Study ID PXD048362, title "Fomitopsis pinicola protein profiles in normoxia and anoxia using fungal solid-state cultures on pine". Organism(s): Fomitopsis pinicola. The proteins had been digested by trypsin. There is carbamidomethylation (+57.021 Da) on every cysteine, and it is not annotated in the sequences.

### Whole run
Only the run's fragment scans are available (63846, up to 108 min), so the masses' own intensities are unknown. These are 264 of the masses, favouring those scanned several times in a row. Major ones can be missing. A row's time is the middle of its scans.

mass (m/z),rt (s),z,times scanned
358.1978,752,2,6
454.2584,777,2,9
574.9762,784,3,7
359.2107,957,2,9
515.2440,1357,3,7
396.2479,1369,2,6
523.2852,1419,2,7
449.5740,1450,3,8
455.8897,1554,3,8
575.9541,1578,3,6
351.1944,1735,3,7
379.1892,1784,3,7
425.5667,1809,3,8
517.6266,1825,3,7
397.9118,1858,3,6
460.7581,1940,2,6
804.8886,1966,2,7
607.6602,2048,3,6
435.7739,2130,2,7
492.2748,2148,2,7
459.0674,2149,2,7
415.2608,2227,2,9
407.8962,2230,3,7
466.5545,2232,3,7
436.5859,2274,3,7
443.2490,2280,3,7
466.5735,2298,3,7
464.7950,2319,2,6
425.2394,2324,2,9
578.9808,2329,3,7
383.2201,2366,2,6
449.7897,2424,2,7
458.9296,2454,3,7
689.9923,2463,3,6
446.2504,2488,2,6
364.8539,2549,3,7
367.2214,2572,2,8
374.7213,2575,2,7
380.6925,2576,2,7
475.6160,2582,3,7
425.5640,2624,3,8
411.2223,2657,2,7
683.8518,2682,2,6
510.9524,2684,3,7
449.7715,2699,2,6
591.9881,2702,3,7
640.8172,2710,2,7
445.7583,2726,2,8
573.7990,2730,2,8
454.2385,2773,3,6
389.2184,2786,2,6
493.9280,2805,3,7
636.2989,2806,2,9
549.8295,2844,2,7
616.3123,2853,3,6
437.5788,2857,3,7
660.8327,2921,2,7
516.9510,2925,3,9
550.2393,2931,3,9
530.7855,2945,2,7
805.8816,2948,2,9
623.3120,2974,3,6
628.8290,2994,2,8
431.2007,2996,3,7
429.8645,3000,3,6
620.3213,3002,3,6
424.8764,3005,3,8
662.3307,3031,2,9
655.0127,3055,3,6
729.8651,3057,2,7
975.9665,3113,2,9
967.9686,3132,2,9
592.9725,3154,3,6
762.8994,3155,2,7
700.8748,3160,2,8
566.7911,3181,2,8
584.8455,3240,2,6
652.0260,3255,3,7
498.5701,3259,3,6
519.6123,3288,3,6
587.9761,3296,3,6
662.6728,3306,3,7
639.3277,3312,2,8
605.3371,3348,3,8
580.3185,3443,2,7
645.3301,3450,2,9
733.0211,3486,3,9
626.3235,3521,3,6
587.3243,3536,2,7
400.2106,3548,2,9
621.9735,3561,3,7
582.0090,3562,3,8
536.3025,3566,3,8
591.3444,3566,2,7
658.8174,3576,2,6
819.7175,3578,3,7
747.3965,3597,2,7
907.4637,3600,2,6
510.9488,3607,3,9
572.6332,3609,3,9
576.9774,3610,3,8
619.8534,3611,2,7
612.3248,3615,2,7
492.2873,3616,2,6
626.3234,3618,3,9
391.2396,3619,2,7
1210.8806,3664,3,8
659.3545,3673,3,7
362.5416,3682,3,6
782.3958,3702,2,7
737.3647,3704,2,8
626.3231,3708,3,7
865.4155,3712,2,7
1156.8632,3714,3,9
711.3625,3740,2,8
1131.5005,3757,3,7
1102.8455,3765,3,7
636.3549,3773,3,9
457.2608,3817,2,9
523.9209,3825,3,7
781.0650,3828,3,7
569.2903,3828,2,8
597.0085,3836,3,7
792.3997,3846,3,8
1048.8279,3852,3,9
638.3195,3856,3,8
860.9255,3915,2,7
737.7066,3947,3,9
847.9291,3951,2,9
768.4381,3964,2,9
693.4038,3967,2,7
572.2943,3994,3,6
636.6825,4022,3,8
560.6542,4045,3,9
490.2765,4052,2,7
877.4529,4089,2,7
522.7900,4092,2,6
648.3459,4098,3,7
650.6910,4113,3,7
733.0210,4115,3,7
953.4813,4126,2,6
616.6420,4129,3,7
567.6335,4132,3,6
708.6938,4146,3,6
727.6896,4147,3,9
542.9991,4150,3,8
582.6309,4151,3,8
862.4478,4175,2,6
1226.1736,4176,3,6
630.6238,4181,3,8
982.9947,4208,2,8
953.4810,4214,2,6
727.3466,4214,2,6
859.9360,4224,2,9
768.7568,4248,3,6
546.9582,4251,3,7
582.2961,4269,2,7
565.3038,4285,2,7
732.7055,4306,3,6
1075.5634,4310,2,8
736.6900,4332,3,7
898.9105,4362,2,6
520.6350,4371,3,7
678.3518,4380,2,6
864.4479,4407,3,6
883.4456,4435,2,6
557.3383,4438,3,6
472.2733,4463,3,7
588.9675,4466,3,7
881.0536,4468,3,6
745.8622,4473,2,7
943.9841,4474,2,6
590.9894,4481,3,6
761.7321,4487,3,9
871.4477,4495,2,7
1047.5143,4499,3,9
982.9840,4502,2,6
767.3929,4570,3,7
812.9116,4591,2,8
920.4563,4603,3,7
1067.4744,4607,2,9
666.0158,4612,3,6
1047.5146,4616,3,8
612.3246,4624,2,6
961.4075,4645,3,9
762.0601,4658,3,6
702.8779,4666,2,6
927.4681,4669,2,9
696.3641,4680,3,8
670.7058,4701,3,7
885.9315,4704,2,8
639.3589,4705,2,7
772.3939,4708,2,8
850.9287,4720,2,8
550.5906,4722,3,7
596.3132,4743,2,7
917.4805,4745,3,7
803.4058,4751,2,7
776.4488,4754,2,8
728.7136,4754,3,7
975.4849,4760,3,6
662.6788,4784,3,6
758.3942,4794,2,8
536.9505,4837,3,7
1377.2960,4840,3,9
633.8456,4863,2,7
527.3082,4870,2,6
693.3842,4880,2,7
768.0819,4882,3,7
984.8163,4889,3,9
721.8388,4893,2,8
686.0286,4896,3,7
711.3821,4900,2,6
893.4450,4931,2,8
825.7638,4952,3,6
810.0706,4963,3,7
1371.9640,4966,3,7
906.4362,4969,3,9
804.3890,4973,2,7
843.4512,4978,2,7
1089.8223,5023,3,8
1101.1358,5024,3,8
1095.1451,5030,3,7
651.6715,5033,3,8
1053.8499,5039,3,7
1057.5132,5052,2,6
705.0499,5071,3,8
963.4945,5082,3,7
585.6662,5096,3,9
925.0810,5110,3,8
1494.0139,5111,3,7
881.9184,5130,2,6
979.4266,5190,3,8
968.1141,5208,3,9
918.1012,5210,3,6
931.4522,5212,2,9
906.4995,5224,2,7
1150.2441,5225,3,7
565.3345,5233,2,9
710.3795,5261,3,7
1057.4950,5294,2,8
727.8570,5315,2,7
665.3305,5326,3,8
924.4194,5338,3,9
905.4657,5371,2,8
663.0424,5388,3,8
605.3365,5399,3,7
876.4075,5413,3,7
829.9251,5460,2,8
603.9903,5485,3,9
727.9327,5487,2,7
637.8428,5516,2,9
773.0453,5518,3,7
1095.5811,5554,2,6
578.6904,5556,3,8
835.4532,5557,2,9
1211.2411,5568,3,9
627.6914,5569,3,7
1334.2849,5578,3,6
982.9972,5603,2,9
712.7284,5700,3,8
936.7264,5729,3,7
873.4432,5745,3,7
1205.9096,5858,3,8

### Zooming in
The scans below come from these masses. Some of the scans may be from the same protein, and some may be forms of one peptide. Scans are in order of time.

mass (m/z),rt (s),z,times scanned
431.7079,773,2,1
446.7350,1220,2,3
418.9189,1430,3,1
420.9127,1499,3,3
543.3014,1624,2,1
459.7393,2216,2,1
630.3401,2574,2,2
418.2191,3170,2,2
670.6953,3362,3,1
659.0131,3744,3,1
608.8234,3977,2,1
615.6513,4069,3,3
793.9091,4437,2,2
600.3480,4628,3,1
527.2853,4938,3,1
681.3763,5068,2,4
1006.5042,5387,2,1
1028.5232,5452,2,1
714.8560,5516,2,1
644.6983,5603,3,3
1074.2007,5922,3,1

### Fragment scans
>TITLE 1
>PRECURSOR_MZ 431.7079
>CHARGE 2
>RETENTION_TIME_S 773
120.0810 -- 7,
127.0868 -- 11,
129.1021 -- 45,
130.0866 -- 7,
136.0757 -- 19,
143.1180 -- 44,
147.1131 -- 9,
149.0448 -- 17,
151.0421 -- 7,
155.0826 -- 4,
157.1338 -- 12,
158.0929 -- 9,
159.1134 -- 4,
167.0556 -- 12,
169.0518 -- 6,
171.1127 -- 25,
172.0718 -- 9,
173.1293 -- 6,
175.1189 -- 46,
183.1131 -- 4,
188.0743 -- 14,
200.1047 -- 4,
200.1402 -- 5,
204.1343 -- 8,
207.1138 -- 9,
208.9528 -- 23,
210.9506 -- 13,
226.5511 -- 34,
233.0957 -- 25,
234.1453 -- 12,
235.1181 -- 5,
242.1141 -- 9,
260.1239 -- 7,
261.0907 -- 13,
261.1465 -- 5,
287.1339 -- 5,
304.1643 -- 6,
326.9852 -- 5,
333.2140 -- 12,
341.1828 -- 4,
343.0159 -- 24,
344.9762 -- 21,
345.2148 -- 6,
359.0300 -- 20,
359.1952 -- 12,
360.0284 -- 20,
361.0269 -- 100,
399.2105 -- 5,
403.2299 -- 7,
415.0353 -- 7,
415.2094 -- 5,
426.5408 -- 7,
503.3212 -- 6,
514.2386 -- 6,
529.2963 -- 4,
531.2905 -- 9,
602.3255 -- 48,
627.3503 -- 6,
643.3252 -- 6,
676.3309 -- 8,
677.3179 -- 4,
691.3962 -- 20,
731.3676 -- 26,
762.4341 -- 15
Assignment: MEAQVER
Estimated confidence: 0.95
Assignments:
- 175.1189: y1
- 304.1643: y2
- 403.2299: y3
- 531.2905: y4
- 602.3255: y5
- 731.3676: y6
- 261.0907: b2
- 158.0929: y1-NH3
- 287.1339: y2-NH3
- 233.0957: a2

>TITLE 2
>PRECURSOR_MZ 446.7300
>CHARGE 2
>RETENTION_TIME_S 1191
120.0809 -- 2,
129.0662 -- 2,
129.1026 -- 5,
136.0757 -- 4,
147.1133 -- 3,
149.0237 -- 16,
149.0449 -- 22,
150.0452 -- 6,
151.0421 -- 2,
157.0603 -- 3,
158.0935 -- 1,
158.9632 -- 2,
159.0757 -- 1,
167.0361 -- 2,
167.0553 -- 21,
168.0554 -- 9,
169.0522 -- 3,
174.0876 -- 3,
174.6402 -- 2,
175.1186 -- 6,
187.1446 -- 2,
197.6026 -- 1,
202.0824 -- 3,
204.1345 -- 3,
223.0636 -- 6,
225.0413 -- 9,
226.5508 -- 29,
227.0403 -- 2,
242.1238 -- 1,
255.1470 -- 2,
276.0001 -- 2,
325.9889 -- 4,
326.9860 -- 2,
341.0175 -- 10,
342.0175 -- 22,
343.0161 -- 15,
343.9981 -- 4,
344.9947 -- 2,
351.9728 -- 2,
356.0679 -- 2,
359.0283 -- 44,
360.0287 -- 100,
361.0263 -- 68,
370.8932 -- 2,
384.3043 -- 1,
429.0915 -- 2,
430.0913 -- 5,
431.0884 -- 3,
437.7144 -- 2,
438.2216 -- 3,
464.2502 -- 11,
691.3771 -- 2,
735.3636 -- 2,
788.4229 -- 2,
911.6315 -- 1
Assignment: NSGGIPYGK
Estimated confidence: 0.90
Assignments:
- 147.1133: y1
- 204.1345: y2
- 464.2502: y4
- 691.3771: y7
- 202.0824: b2
- 129.1026: y1-H2O
- 174.0876: a2
- 438.2216: parent-NH3^2+
- 136.0757: imm(Y)

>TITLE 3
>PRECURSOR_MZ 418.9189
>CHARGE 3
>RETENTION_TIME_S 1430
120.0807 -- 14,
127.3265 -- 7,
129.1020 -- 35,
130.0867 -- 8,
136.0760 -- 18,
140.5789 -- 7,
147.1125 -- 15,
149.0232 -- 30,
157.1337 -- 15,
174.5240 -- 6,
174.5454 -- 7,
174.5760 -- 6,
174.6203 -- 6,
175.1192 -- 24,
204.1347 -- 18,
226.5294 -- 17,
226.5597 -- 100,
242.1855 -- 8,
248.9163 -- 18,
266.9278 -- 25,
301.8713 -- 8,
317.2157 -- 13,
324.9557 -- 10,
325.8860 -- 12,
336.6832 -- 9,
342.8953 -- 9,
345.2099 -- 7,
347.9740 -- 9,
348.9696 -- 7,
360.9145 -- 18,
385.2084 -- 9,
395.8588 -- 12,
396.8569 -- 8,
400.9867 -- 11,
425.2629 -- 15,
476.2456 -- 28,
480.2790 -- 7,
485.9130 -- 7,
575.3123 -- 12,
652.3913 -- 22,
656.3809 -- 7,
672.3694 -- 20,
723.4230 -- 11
Assignment: LKEVLPVSNQK
Estimated confidence: 0.99
Assignments:
- 147.1125: y1
- 476.2456: y4
- 575.3123: y5
- 672.3694: y6
- 336.6832: y6^2+
- 242.1855: b2
- 129.1020: y1-H2O
- 130.0867: y1-NH3

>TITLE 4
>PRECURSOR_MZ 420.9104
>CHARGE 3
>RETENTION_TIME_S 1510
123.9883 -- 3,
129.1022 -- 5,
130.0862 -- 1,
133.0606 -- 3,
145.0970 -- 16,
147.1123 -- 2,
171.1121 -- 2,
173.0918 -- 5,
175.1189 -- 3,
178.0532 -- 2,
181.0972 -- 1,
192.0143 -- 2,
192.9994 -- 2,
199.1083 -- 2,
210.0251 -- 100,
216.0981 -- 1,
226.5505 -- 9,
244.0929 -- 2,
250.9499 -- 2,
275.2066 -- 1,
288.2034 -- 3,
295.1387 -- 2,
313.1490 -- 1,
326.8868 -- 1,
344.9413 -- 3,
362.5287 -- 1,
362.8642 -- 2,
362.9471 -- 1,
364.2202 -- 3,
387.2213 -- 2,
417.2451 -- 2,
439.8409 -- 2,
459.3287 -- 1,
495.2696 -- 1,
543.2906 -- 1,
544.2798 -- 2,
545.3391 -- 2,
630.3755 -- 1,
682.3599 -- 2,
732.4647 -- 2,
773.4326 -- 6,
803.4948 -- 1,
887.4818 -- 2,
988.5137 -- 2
Assignment: DQLTASSVAIKK
Estimated confidence: 0.90
Assignments:
- 147.1123: y1
- 275.2066: y2
- 459.3287: y4
- 732.4647: y7
- 803.4948: y8
- 244.0929: b2
- 129.1022: y1-H2O
- 130.0862: y1-NH3
- 216.0981: a2

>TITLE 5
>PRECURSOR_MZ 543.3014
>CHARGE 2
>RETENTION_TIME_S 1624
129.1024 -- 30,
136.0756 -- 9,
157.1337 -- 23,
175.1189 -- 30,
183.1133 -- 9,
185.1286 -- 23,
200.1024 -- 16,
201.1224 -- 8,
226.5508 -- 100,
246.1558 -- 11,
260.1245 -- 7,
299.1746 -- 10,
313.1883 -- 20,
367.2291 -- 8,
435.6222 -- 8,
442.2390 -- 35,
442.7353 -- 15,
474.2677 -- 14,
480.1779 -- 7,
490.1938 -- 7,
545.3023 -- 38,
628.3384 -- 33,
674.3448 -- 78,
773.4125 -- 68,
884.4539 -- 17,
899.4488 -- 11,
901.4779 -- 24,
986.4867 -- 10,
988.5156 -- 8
Assignment: LAQVEAEVAR
Estimated confidence: 0.99
Assignments:
- 175.1189: y1
- 246.1558: y2
- 474.2677: y4
- 545.3023: y5
- 674.3448: y6
- 773.4125: y7
- 901.4779: y8
- 185.1286: b2
- 313.1883: b3
- 884.4539: y8-NH3
- 442.2390: y8-H2O^2+
- 442.7353: y8-NH3^2+
- 157.1337: a2
- 200.1024: AQ internal

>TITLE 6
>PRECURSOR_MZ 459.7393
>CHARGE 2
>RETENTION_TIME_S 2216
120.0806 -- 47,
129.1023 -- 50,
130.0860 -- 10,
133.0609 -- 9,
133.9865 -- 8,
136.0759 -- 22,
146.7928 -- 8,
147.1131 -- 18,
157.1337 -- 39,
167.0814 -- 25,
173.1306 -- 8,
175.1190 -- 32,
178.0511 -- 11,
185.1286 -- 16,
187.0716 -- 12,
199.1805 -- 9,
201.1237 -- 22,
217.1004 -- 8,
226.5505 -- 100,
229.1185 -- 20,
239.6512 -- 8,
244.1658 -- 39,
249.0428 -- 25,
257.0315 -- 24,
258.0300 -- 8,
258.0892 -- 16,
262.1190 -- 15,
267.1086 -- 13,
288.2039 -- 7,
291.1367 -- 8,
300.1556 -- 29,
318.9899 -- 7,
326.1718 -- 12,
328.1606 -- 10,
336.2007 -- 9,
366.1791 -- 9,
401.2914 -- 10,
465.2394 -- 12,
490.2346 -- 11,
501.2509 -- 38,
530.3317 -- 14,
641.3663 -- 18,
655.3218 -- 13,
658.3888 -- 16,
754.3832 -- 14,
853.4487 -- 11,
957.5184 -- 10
Assignment: EMQELLR
Estimated confidence: 0.85
Assignments:
- 175.1190: y1
- 288.2039: y2
- 401.2914: y3
- 530.3317: y4
- 658.3888: y5
- 641.3663: y5-NH3

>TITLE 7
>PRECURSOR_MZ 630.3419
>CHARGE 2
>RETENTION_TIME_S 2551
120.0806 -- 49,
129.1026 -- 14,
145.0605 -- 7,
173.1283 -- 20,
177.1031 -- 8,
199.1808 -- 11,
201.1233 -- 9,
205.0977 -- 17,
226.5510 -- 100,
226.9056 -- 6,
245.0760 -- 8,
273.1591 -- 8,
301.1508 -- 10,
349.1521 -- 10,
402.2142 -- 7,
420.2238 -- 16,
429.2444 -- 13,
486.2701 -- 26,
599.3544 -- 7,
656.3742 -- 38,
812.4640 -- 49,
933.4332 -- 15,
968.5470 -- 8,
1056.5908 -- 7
Assignment: FGSGVGVGLGPGQK
Estimated confidence: 0.99
Assignments:
- 429.2444: y4
- 486.2701: y5
- 599.3544: y6
- 656.3742: y7
- 812.4640: y9
- 968.5470: y11
- 205.0977: b2
- 349.1521: b4
- 129.1026: y1-H2O
- 177.1031: a2
- 145.0605: GS internal
- 301.1508: GSGV internal
- 120.0806: imm(F)

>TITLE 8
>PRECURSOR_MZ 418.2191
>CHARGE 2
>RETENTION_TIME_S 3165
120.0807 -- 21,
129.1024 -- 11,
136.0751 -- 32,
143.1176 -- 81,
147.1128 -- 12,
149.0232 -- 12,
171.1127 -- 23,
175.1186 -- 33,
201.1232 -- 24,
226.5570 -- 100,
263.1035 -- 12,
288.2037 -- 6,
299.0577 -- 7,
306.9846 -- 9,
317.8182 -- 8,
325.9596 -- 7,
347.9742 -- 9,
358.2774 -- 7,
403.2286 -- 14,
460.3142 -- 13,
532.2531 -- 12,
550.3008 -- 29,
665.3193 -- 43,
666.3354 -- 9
Assignment: GLDFIDR
Estimated confidence: 0.70
Assignments:
- 175.1186: y1
- 403.2286: y3
- 550.3008: y4
- 665.3193: y5
- 171.1127: b2
- 143.1176: a2
- 263.1035: DF internal
- 120.0807: imm(F)

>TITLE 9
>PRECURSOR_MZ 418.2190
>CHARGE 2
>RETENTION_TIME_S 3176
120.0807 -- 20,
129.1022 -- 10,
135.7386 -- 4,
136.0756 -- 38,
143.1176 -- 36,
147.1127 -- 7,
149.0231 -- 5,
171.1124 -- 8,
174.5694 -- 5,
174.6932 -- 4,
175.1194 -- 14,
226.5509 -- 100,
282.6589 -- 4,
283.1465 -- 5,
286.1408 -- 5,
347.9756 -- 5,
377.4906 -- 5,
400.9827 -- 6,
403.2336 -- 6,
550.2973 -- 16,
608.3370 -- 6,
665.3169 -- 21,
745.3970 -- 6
Assignment: GLDFIDR
Estimated confidence: 0.65
Assignments:
- 175.1194: y1
- 403.2336: y3
- 550.2973: y4
- 665.3169: y5
- 171.1124: b2
- 286.1408: b3
- 143.1176: a2
- 120.0807: imm(F)

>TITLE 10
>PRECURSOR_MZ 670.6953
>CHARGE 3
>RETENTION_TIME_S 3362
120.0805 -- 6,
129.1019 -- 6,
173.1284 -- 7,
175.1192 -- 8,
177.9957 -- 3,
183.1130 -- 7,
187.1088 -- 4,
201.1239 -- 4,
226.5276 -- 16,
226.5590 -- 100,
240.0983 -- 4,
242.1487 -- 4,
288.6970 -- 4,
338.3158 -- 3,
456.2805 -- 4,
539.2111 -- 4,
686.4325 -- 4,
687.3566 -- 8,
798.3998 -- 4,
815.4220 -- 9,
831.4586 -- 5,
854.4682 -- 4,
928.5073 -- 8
Assignment: QTLLQEQQLLQQQQQR
Estimated confidence: 0.90
Assignments:
- 175.1192: y1
- 687.3566: y5
- 815.4220: y6
- 928.5073: y7
- 456.2805: b4
- 798.3998: y6-NH3

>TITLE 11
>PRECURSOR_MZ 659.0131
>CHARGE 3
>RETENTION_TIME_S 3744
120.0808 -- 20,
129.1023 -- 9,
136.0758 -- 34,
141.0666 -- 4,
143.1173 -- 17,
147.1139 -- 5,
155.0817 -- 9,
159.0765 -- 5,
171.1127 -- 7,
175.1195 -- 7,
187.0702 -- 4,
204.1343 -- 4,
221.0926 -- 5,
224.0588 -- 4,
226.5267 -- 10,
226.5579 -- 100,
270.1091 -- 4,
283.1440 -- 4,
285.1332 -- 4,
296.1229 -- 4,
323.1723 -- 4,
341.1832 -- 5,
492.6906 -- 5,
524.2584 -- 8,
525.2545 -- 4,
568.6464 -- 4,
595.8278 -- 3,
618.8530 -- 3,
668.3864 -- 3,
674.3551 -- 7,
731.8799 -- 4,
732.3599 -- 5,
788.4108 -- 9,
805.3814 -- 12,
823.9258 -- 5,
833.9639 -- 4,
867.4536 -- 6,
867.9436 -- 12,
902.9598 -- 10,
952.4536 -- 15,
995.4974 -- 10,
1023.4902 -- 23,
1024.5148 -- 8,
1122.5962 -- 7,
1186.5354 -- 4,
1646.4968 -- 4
Assignment: GIASALDASPRPFTLSSER
Estimated confidence: 0.90
Assignments:
- 175.1195: y1
- 674.3551: y12^2+
- 731.8799: y13^2+
- 788.4108: y14^2+
- 823.9258: y15^2+
- 867.4536: y16^2+
- 902.9598: y17^2+
- 171.1127: b2
- 143.1173: a2
- 120.0808: imm(F)

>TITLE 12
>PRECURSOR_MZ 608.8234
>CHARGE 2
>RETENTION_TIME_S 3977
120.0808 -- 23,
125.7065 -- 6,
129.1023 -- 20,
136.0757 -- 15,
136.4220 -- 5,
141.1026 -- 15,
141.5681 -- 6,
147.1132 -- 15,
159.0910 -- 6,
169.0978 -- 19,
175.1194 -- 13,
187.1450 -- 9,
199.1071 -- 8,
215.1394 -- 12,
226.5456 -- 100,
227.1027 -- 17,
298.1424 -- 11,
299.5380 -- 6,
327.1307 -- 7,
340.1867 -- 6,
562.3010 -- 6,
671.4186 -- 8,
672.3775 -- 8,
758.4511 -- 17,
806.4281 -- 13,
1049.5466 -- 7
Assignment: APEIMLTWQK
Estimated confidence: 0.99
Assignments:
- 147.1132: y1
- 562.3010: y4
- 806.4281: y6
- 169.0978: b2
- 298.1424: b3
- 129.1023: y1-H2O
- 141.1026: a2
- 340.1867: PEI internal
- 159.0910: imm(W)

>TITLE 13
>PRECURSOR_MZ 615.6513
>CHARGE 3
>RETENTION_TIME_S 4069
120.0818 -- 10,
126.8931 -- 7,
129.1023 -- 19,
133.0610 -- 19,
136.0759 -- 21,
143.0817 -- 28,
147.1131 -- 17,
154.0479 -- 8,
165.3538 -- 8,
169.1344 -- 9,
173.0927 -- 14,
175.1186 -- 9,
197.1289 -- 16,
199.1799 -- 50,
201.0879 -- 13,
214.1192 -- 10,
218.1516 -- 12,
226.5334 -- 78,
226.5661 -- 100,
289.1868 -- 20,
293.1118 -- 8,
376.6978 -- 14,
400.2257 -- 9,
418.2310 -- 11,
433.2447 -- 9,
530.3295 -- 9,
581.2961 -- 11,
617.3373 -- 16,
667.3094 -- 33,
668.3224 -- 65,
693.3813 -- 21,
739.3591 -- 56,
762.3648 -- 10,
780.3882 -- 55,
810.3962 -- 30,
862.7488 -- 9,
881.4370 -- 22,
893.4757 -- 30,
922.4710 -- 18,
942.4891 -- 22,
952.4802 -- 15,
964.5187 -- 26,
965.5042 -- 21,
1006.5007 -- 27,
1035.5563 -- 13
Assignment: AELSHELIAAAASYEAAK
Estimated confidence: 0.99
Assignments:
- 147.1131: y1
- 218.1516: y2
- 289.1868: y3
- 418.2310: y4
- 581.2961: y5
- 668.3224: y6
- 739.3591: y7
- 810.3962: y8
- 881.4370: y9
- 952.4802: y10
- 201.0879: b2
- 667.3094: b6
- 780.3882: b7
- 893.4757: b8
- 964.5187: b9
- 1035.5563: b10
- 129.1023: y1-H2O
- 400.2257: y4-H2O
- 762.3648: b7-H2O
- 173.0927: a2
- 143.0817: AA internal
- 214.1192: AAA internal
- 293.1118: YE internal
- 136.0759: imm(Y)

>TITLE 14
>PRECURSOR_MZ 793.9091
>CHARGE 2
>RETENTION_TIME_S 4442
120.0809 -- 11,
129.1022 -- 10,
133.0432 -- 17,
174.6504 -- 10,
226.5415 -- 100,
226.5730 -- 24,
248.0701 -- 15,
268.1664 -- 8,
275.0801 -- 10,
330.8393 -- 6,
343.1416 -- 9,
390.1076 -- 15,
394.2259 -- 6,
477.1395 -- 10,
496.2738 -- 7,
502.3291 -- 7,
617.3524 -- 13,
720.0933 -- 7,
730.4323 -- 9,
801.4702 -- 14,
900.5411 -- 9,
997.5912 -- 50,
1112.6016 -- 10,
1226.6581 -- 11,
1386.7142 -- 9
Assignment: LSCNDPVAIDLLEK
Estimated confidence: 0.99
Assignments:
- 502.3291: y4
- 617.3524: y5
- 730.4323: y6
- 801.4702: y7
- 900.5411: y8
- 997.5912: y9
- 1112.6016: y10
- 1226.6581: y11
- 1386.7142: y12
- 129.1022: y1-H2O
- 343.1416: b3-H2O
- 268.1664: PVA internal
- 390.1076: CND internal
- 477.1395: SCND internal
- 496.2738: PVAID internal
- 133.0432: imm(C(cam))

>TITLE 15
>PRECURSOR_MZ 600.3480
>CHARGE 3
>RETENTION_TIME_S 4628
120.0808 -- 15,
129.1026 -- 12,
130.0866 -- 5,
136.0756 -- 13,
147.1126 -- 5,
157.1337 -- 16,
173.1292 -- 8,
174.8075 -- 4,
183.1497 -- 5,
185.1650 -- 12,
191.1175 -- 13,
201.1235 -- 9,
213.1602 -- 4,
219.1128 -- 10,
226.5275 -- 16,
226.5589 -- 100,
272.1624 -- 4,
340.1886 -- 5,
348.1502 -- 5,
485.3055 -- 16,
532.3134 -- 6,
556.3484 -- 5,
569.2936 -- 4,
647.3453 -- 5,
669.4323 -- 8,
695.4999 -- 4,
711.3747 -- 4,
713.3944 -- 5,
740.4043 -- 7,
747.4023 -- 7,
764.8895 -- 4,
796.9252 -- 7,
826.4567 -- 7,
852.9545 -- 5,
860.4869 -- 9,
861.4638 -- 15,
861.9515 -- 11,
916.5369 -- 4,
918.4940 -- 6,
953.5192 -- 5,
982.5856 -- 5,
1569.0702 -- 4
Assignment: DLKIENILISQTGNIK
Estimated confidence: 0.90
Assignments:
- 147.1126: y1
- 532.3134: y5
- 747.4023: y7
- 860.4869: y8
- 713.3944: b6
- 826.4567: b7
- 129.1026: y1-H2O
- 130.0866: y1-NH3
- 340.1886: b3-NH3
- 201.1235: a2

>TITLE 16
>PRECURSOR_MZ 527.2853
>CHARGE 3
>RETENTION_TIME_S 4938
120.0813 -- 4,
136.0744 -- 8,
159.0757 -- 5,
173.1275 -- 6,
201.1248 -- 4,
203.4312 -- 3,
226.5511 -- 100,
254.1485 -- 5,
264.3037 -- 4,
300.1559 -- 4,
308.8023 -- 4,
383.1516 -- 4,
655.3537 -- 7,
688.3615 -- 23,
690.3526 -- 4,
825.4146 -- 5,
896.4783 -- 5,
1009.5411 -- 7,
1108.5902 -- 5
Assignment: ASLAEVLAHPWMVR
Estimated confidence: 0.90
Assignments:
- 688.3615: y5
- 825.4146: y6
- 1009.5411: y8
- 1108.5902: y9
- 159.0757: b2
- 254.1485: b3-H2O
- 300.1559: AEV internal

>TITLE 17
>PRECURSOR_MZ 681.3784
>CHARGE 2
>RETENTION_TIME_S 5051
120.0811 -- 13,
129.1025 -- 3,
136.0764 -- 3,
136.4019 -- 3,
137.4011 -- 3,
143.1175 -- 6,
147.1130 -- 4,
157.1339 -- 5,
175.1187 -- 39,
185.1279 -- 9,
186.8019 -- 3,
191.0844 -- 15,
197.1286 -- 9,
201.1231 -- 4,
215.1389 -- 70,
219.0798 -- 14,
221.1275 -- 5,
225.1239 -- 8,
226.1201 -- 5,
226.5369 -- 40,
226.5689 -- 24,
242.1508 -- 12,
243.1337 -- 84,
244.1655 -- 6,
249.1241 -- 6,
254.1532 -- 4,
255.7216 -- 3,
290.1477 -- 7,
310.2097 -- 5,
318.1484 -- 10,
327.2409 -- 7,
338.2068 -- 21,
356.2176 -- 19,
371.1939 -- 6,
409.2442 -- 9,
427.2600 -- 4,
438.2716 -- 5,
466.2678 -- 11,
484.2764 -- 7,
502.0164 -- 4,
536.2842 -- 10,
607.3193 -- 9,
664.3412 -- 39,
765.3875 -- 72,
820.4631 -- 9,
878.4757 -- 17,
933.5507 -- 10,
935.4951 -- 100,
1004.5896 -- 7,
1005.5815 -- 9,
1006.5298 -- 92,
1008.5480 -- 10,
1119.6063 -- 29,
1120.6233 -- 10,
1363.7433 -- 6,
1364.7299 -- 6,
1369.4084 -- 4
Assignment: ELLAGLTGAFVDR
Estimated confidence: 0.99
Assignments:
- 175.1187: y1
- 290.1477: y2
- 536.2842: y4
- 607.3193: y5
- 664.3412: y6
- 765.3875: y7
- 878.4757: y8
- 935.4951: y9
- 1006.5298: y10
- 1119.6063: y11
- 243.1337: b2
- 356.2176: b3
- 484.2764: b5
- 225.1239: b2-H2O
- 338.2068: b3-H2O
- 409.2442: b4-H2O
- 466.2678: b5-H2O
- 215.1389: a2
- 157.1339: LA-CO internal
- 185.1279: LA internal
- 242.1508: LAG internal
- 120.0811: imm(F)

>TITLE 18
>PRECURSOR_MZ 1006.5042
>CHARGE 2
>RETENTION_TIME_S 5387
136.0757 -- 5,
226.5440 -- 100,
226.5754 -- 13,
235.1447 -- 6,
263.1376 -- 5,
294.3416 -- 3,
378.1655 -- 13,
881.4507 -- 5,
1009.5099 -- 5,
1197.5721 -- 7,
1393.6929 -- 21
Assignment: YVDLQPVGMGAFGLVCSAK
Estimated confidence: 0.90
Assignments:
- 881.4507: y8
- 1009.5099: y10
- 1197.5721: y12
- 1393.6929: y14
- 263.1376: b2
- 378.1655: b3
- 235.1447: a2
- 136.0757: imm(Y)

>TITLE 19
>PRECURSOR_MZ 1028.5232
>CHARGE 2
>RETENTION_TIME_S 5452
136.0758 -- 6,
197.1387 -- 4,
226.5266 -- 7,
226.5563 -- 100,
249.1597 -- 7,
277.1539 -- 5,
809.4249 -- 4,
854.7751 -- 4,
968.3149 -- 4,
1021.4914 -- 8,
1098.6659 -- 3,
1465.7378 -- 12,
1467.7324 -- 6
Assignment: YIVNTPLSFPDYISAEAR
Estimated confidence: 0.60
Assignments:
- 809.4249: y7
- 1021.4914: y9
- 1465.7378: y13
- 277.1539: b2
- 249.1597: a2
- 136.0758: imm(Y)

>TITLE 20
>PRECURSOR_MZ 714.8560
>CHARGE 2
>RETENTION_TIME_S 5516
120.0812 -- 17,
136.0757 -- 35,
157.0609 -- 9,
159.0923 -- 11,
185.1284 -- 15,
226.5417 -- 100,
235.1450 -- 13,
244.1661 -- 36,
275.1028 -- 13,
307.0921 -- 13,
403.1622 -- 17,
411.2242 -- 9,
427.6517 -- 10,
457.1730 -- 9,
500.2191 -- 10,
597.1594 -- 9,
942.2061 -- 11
Assignment: AIENTPTADGDVPK via the M+1 peak
Estimated confidence: 0.60
Assignments:
- 244.1661: y2
- 185.1284: b2

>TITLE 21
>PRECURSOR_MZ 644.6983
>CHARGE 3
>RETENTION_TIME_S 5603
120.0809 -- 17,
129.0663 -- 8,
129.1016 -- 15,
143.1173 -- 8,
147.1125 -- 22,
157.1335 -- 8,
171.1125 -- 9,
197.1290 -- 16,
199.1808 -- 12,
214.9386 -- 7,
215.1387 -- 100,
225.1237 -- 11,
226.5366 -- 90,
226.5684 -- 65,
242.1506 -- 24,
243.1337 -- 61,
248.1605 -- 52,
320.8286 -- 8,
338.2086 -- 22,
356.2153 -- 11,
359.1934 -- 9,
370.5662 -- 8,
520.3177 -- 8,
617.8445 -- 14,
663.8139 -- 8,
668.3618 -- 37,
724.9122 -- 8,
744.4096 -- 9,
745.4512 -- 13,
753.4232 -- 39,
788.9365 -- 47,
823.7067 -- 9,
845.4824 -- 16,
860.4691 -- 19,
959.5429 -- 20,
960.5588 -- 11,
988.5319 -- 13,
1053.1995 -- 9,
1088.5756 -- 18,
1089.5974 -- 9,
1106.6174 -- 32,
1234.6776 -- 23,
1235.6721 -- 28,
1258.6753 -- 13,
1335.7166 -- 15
Compared with scan 17, this peptide measures about 570.33 Da heavier. Shared peaks include scan 17's b2 and b3. Moved by the same mass: scan 17's y1 to 745.4512 (y6 here), y2 to 860.4691 (y7 here), y4 to 1106.6174 (y9 here), y6 to 1234.6776 (y11 here), y7 to 1335.7166 (y12 here).
Assignment: ELLAGLTGAFVDRIVETK
Estimated confidence: 0.99
Assignments:
- 147.1125: y1
- 248.1605: y2
- 745.4512: y6
- 860.4691: y7
- 959.5429: y8
- 1106.6174: y9
- 1234.6776: y11
- 617.8445: y11^2+
- 1335.7166: y12
- 668.3618: y12^2+
- 724.9122: y13^2+
- 753.4232: y14^2+
- 788.9365: y15^2+
- 845.4824: y16^2+
- 243.1337: b2
- 356.2153: b3
- 129.1016: y1-H2O
- 359.1934: y3-H2O
- 1089.5974: y9-NH3
- 744.4096: y14-H2O^2+
- 225.1237: b2-H2O
- 338.2086: b3-H2O
- 215.1387: a2
- 129.0663: AG internal
- 143.1173: GL-CO internal
- 171.1125: GL internal
- 242.1506: LAG internal
- 120.0809: imm(F)
- 1235.6721: y11 iso1

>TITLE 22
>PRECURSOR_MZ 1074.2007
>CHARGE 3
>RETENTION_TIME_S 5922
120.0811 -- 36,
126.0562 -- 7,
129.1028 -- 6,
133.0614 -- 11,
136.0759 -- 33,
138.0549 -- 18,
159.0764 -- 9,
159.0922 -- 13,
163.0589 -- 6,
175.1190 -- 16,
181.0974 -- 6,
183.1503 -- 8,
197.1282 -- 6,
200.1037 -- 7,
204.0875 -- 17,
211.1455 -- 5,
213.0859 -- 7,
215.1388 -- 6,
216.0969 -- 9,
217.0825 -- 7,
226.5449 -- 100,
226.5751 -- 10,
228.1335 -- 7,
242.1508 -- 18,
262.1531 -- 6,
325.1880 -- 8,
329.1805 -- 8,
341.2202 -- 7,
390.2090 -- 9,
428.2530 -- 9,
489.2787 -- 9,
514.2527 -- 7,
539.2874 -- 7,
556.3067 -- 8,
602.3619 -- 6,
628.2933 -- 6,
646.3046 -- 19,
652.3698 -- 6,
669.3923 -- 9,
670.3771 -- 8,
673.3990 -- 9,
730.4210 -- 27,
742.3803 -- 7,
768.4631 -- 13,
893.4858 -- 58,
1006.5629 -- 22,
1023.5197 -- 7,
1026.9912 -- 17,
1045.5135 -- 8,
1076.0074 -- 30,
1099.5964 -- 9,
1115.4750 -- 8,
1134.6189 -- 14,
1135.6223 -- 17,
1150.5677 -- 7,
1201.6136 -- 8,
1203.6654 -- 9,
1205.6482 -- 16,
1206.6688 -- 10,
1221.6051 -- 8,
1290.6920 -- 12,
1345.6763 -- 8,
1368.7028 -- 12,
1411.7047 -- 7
Assignment: IQVSQLVSQ(deam)DPYTEDFYAQIYGALVQSR via the M+1 peak
Estimated confidence: 0.85
Assignments:
- 175.1190: y1
- 262.1531: y2
- 390.2090: y3
- 489.2787: y4
- 602.3619: y5
- 673.3990: y6
- 730.4210: y7
- 893.4858: y8
- 1006.5629: y9
- 1134.6189: y10
- 1205.6482: y11
- 1368.7028: y12
- 242.1508: b2
- 341.2202: b3
- 428.2530: b4
- 556.3067: b5
- 669.3923: b6
- 768.4631: b7
- 539.2874: b5-NH3
- 652.3698: b6-NH3
- 200.1037: AQ internal
- 213.0859: DP internal
- 216.0969: SQ internal
- 217.0825: SQ(deam) internal
- 228.1335: QV internal
- 329.1805: SQL internal
- 120.0811: imm(F)
- 136.0759: imm(Y)
- 1135.6223: y10 iso1

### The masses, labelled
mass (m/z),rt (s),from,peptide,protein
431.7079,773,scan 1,MEAQVER,mRNA decay factor PAT1 domain-containing protein (S8E7U4)
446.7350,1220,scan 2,NSGGIPYGK,mRNA decay factor PAT1 domain-containing protein (S8E7U4)
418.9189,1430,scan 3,LKEVLPVSNQK,Autophagy-related protein 27 (S8FZ69)
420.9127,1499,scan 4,DQLTASSVAIKK,Mitogen-activated protein kinase (S8FCM8)
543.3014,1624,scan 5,LAQVEAEVAR,Autophagy-related protein 27 (S8FZ69)
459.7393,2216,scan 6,EMQELLR,mRNA decay factor PAT1 domain-containing protein (S8E7U4)
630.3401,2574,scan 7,FGSGVGVGLGPGQK,mRNA decay factor PAT1 domain-containing protein (S8E7U4)
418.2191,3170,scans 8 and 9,GLDFIDR (uncertain),"CipC protein (S8G0A2), if the peptide is right"
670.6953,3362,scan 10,QTLLQEQQLLQQQQQR,mRNA decay factor PAT1 domain-containing protein (S8E7U4)
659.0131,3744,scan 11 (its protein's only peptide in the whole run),GIASALDASPRPFTLSSER,Nucleoside phosphorylase domain-containing protein (S8DXI0) (rests on one peptide)
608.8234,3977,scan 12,APEIMLTWQK,Mitogen-activated protein kinase (S8FCM8)
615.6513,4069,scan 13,AELSHELIAAAASYEAAK,CipC protein (S8G0A2)
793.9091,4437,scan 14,LSCNDPVAIDLLEK,Mitogen-activated protein kinase (S8FCM8)
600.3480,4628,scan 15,DLKIENILISQTGNIK,non-specific serine/threonine protein kinase (S8F5H6)
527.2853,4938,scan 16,ASLAEVLAHPWMVR,non-specific serine/threonine protein kinase (S8F5H6)
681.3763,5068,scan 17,ELLAGLTGAFVDR,CipC protein (S8G0A2)
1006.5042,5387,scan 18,YVDLQPVGMGAFGLVCSAK,Mitogen-activated protein kinase (S8FCM8)
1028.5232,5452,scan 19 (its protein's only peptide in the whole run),YIVNTPLSFPDYISAEAR (uncertain),"Non-specific serine/threonine protein kinase (S8E7E1), if the peptide is right (rests on one peptide)"
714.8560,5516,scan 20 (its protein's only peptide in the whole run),AIENTPTADGDVPK via the M+1 peak (uncertain),"Peptidyl-prolyl cis-trans isomerase D (A0A165LC24), if the peptide is right (rests on one peptide)"
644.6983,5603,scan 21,ELLAGLTGAFVDRIVETK,CipC protein (S8G0A2)
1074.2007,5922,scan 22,IQVSQLVSQ(deam)DPYTEDFYAQIYGALVQSR via the M+1 peak,mRNA decay factor PAT1 domain-containing protein (S8E7U4)

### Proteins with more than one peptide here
- Scans 1, 2, 6, 7, 10 and 22: 6 peptides of mRNA decay factor PAT1 domain-containing protein (FOMPIDRAFT_1162721, S8E7U4, Fomitopsis schrenkii). These scans cover residues 287-302, 422-428, 473-500, 513-526, 538-544 and 884-892 of its 971 residues.
- Scans 3 and 5: 2 peptides of Autophagy-related protein 27 (FOMPIDRAFT_1116252, S8FZ69, Fomitopsis schrenkii). These scans cover residues 476-486 and 514-523 of its 585 residues.
- Scans 4, 12, 14 and 18: 4 peptides of Mitogen-activated protein kinase (FOMPIDRAFT_1147439, S8FCM8, Fomitopsis schrenkii). These scans cover residues 19-49, 180-189 and 264-277 of its 374 residues.
- Scans 13, 17 and 21: 3 peptides of CipC protein (FOMPIDRAFT_49484, S8G0A2, Fomitopsis schrenkii). These scans cover residues 21-38 and 58-75 of its 104 residues. Scans 8 and 9 may belong here too.
- Scans 15 and 16: 2 peptides of non-specific serine/threonine protein kinase (FOMPIDRAFT_1025177, S8F5H6, Fomitopsis schrenkii). These scans cover residues 174-189 and 292-305 of its 1138 residues.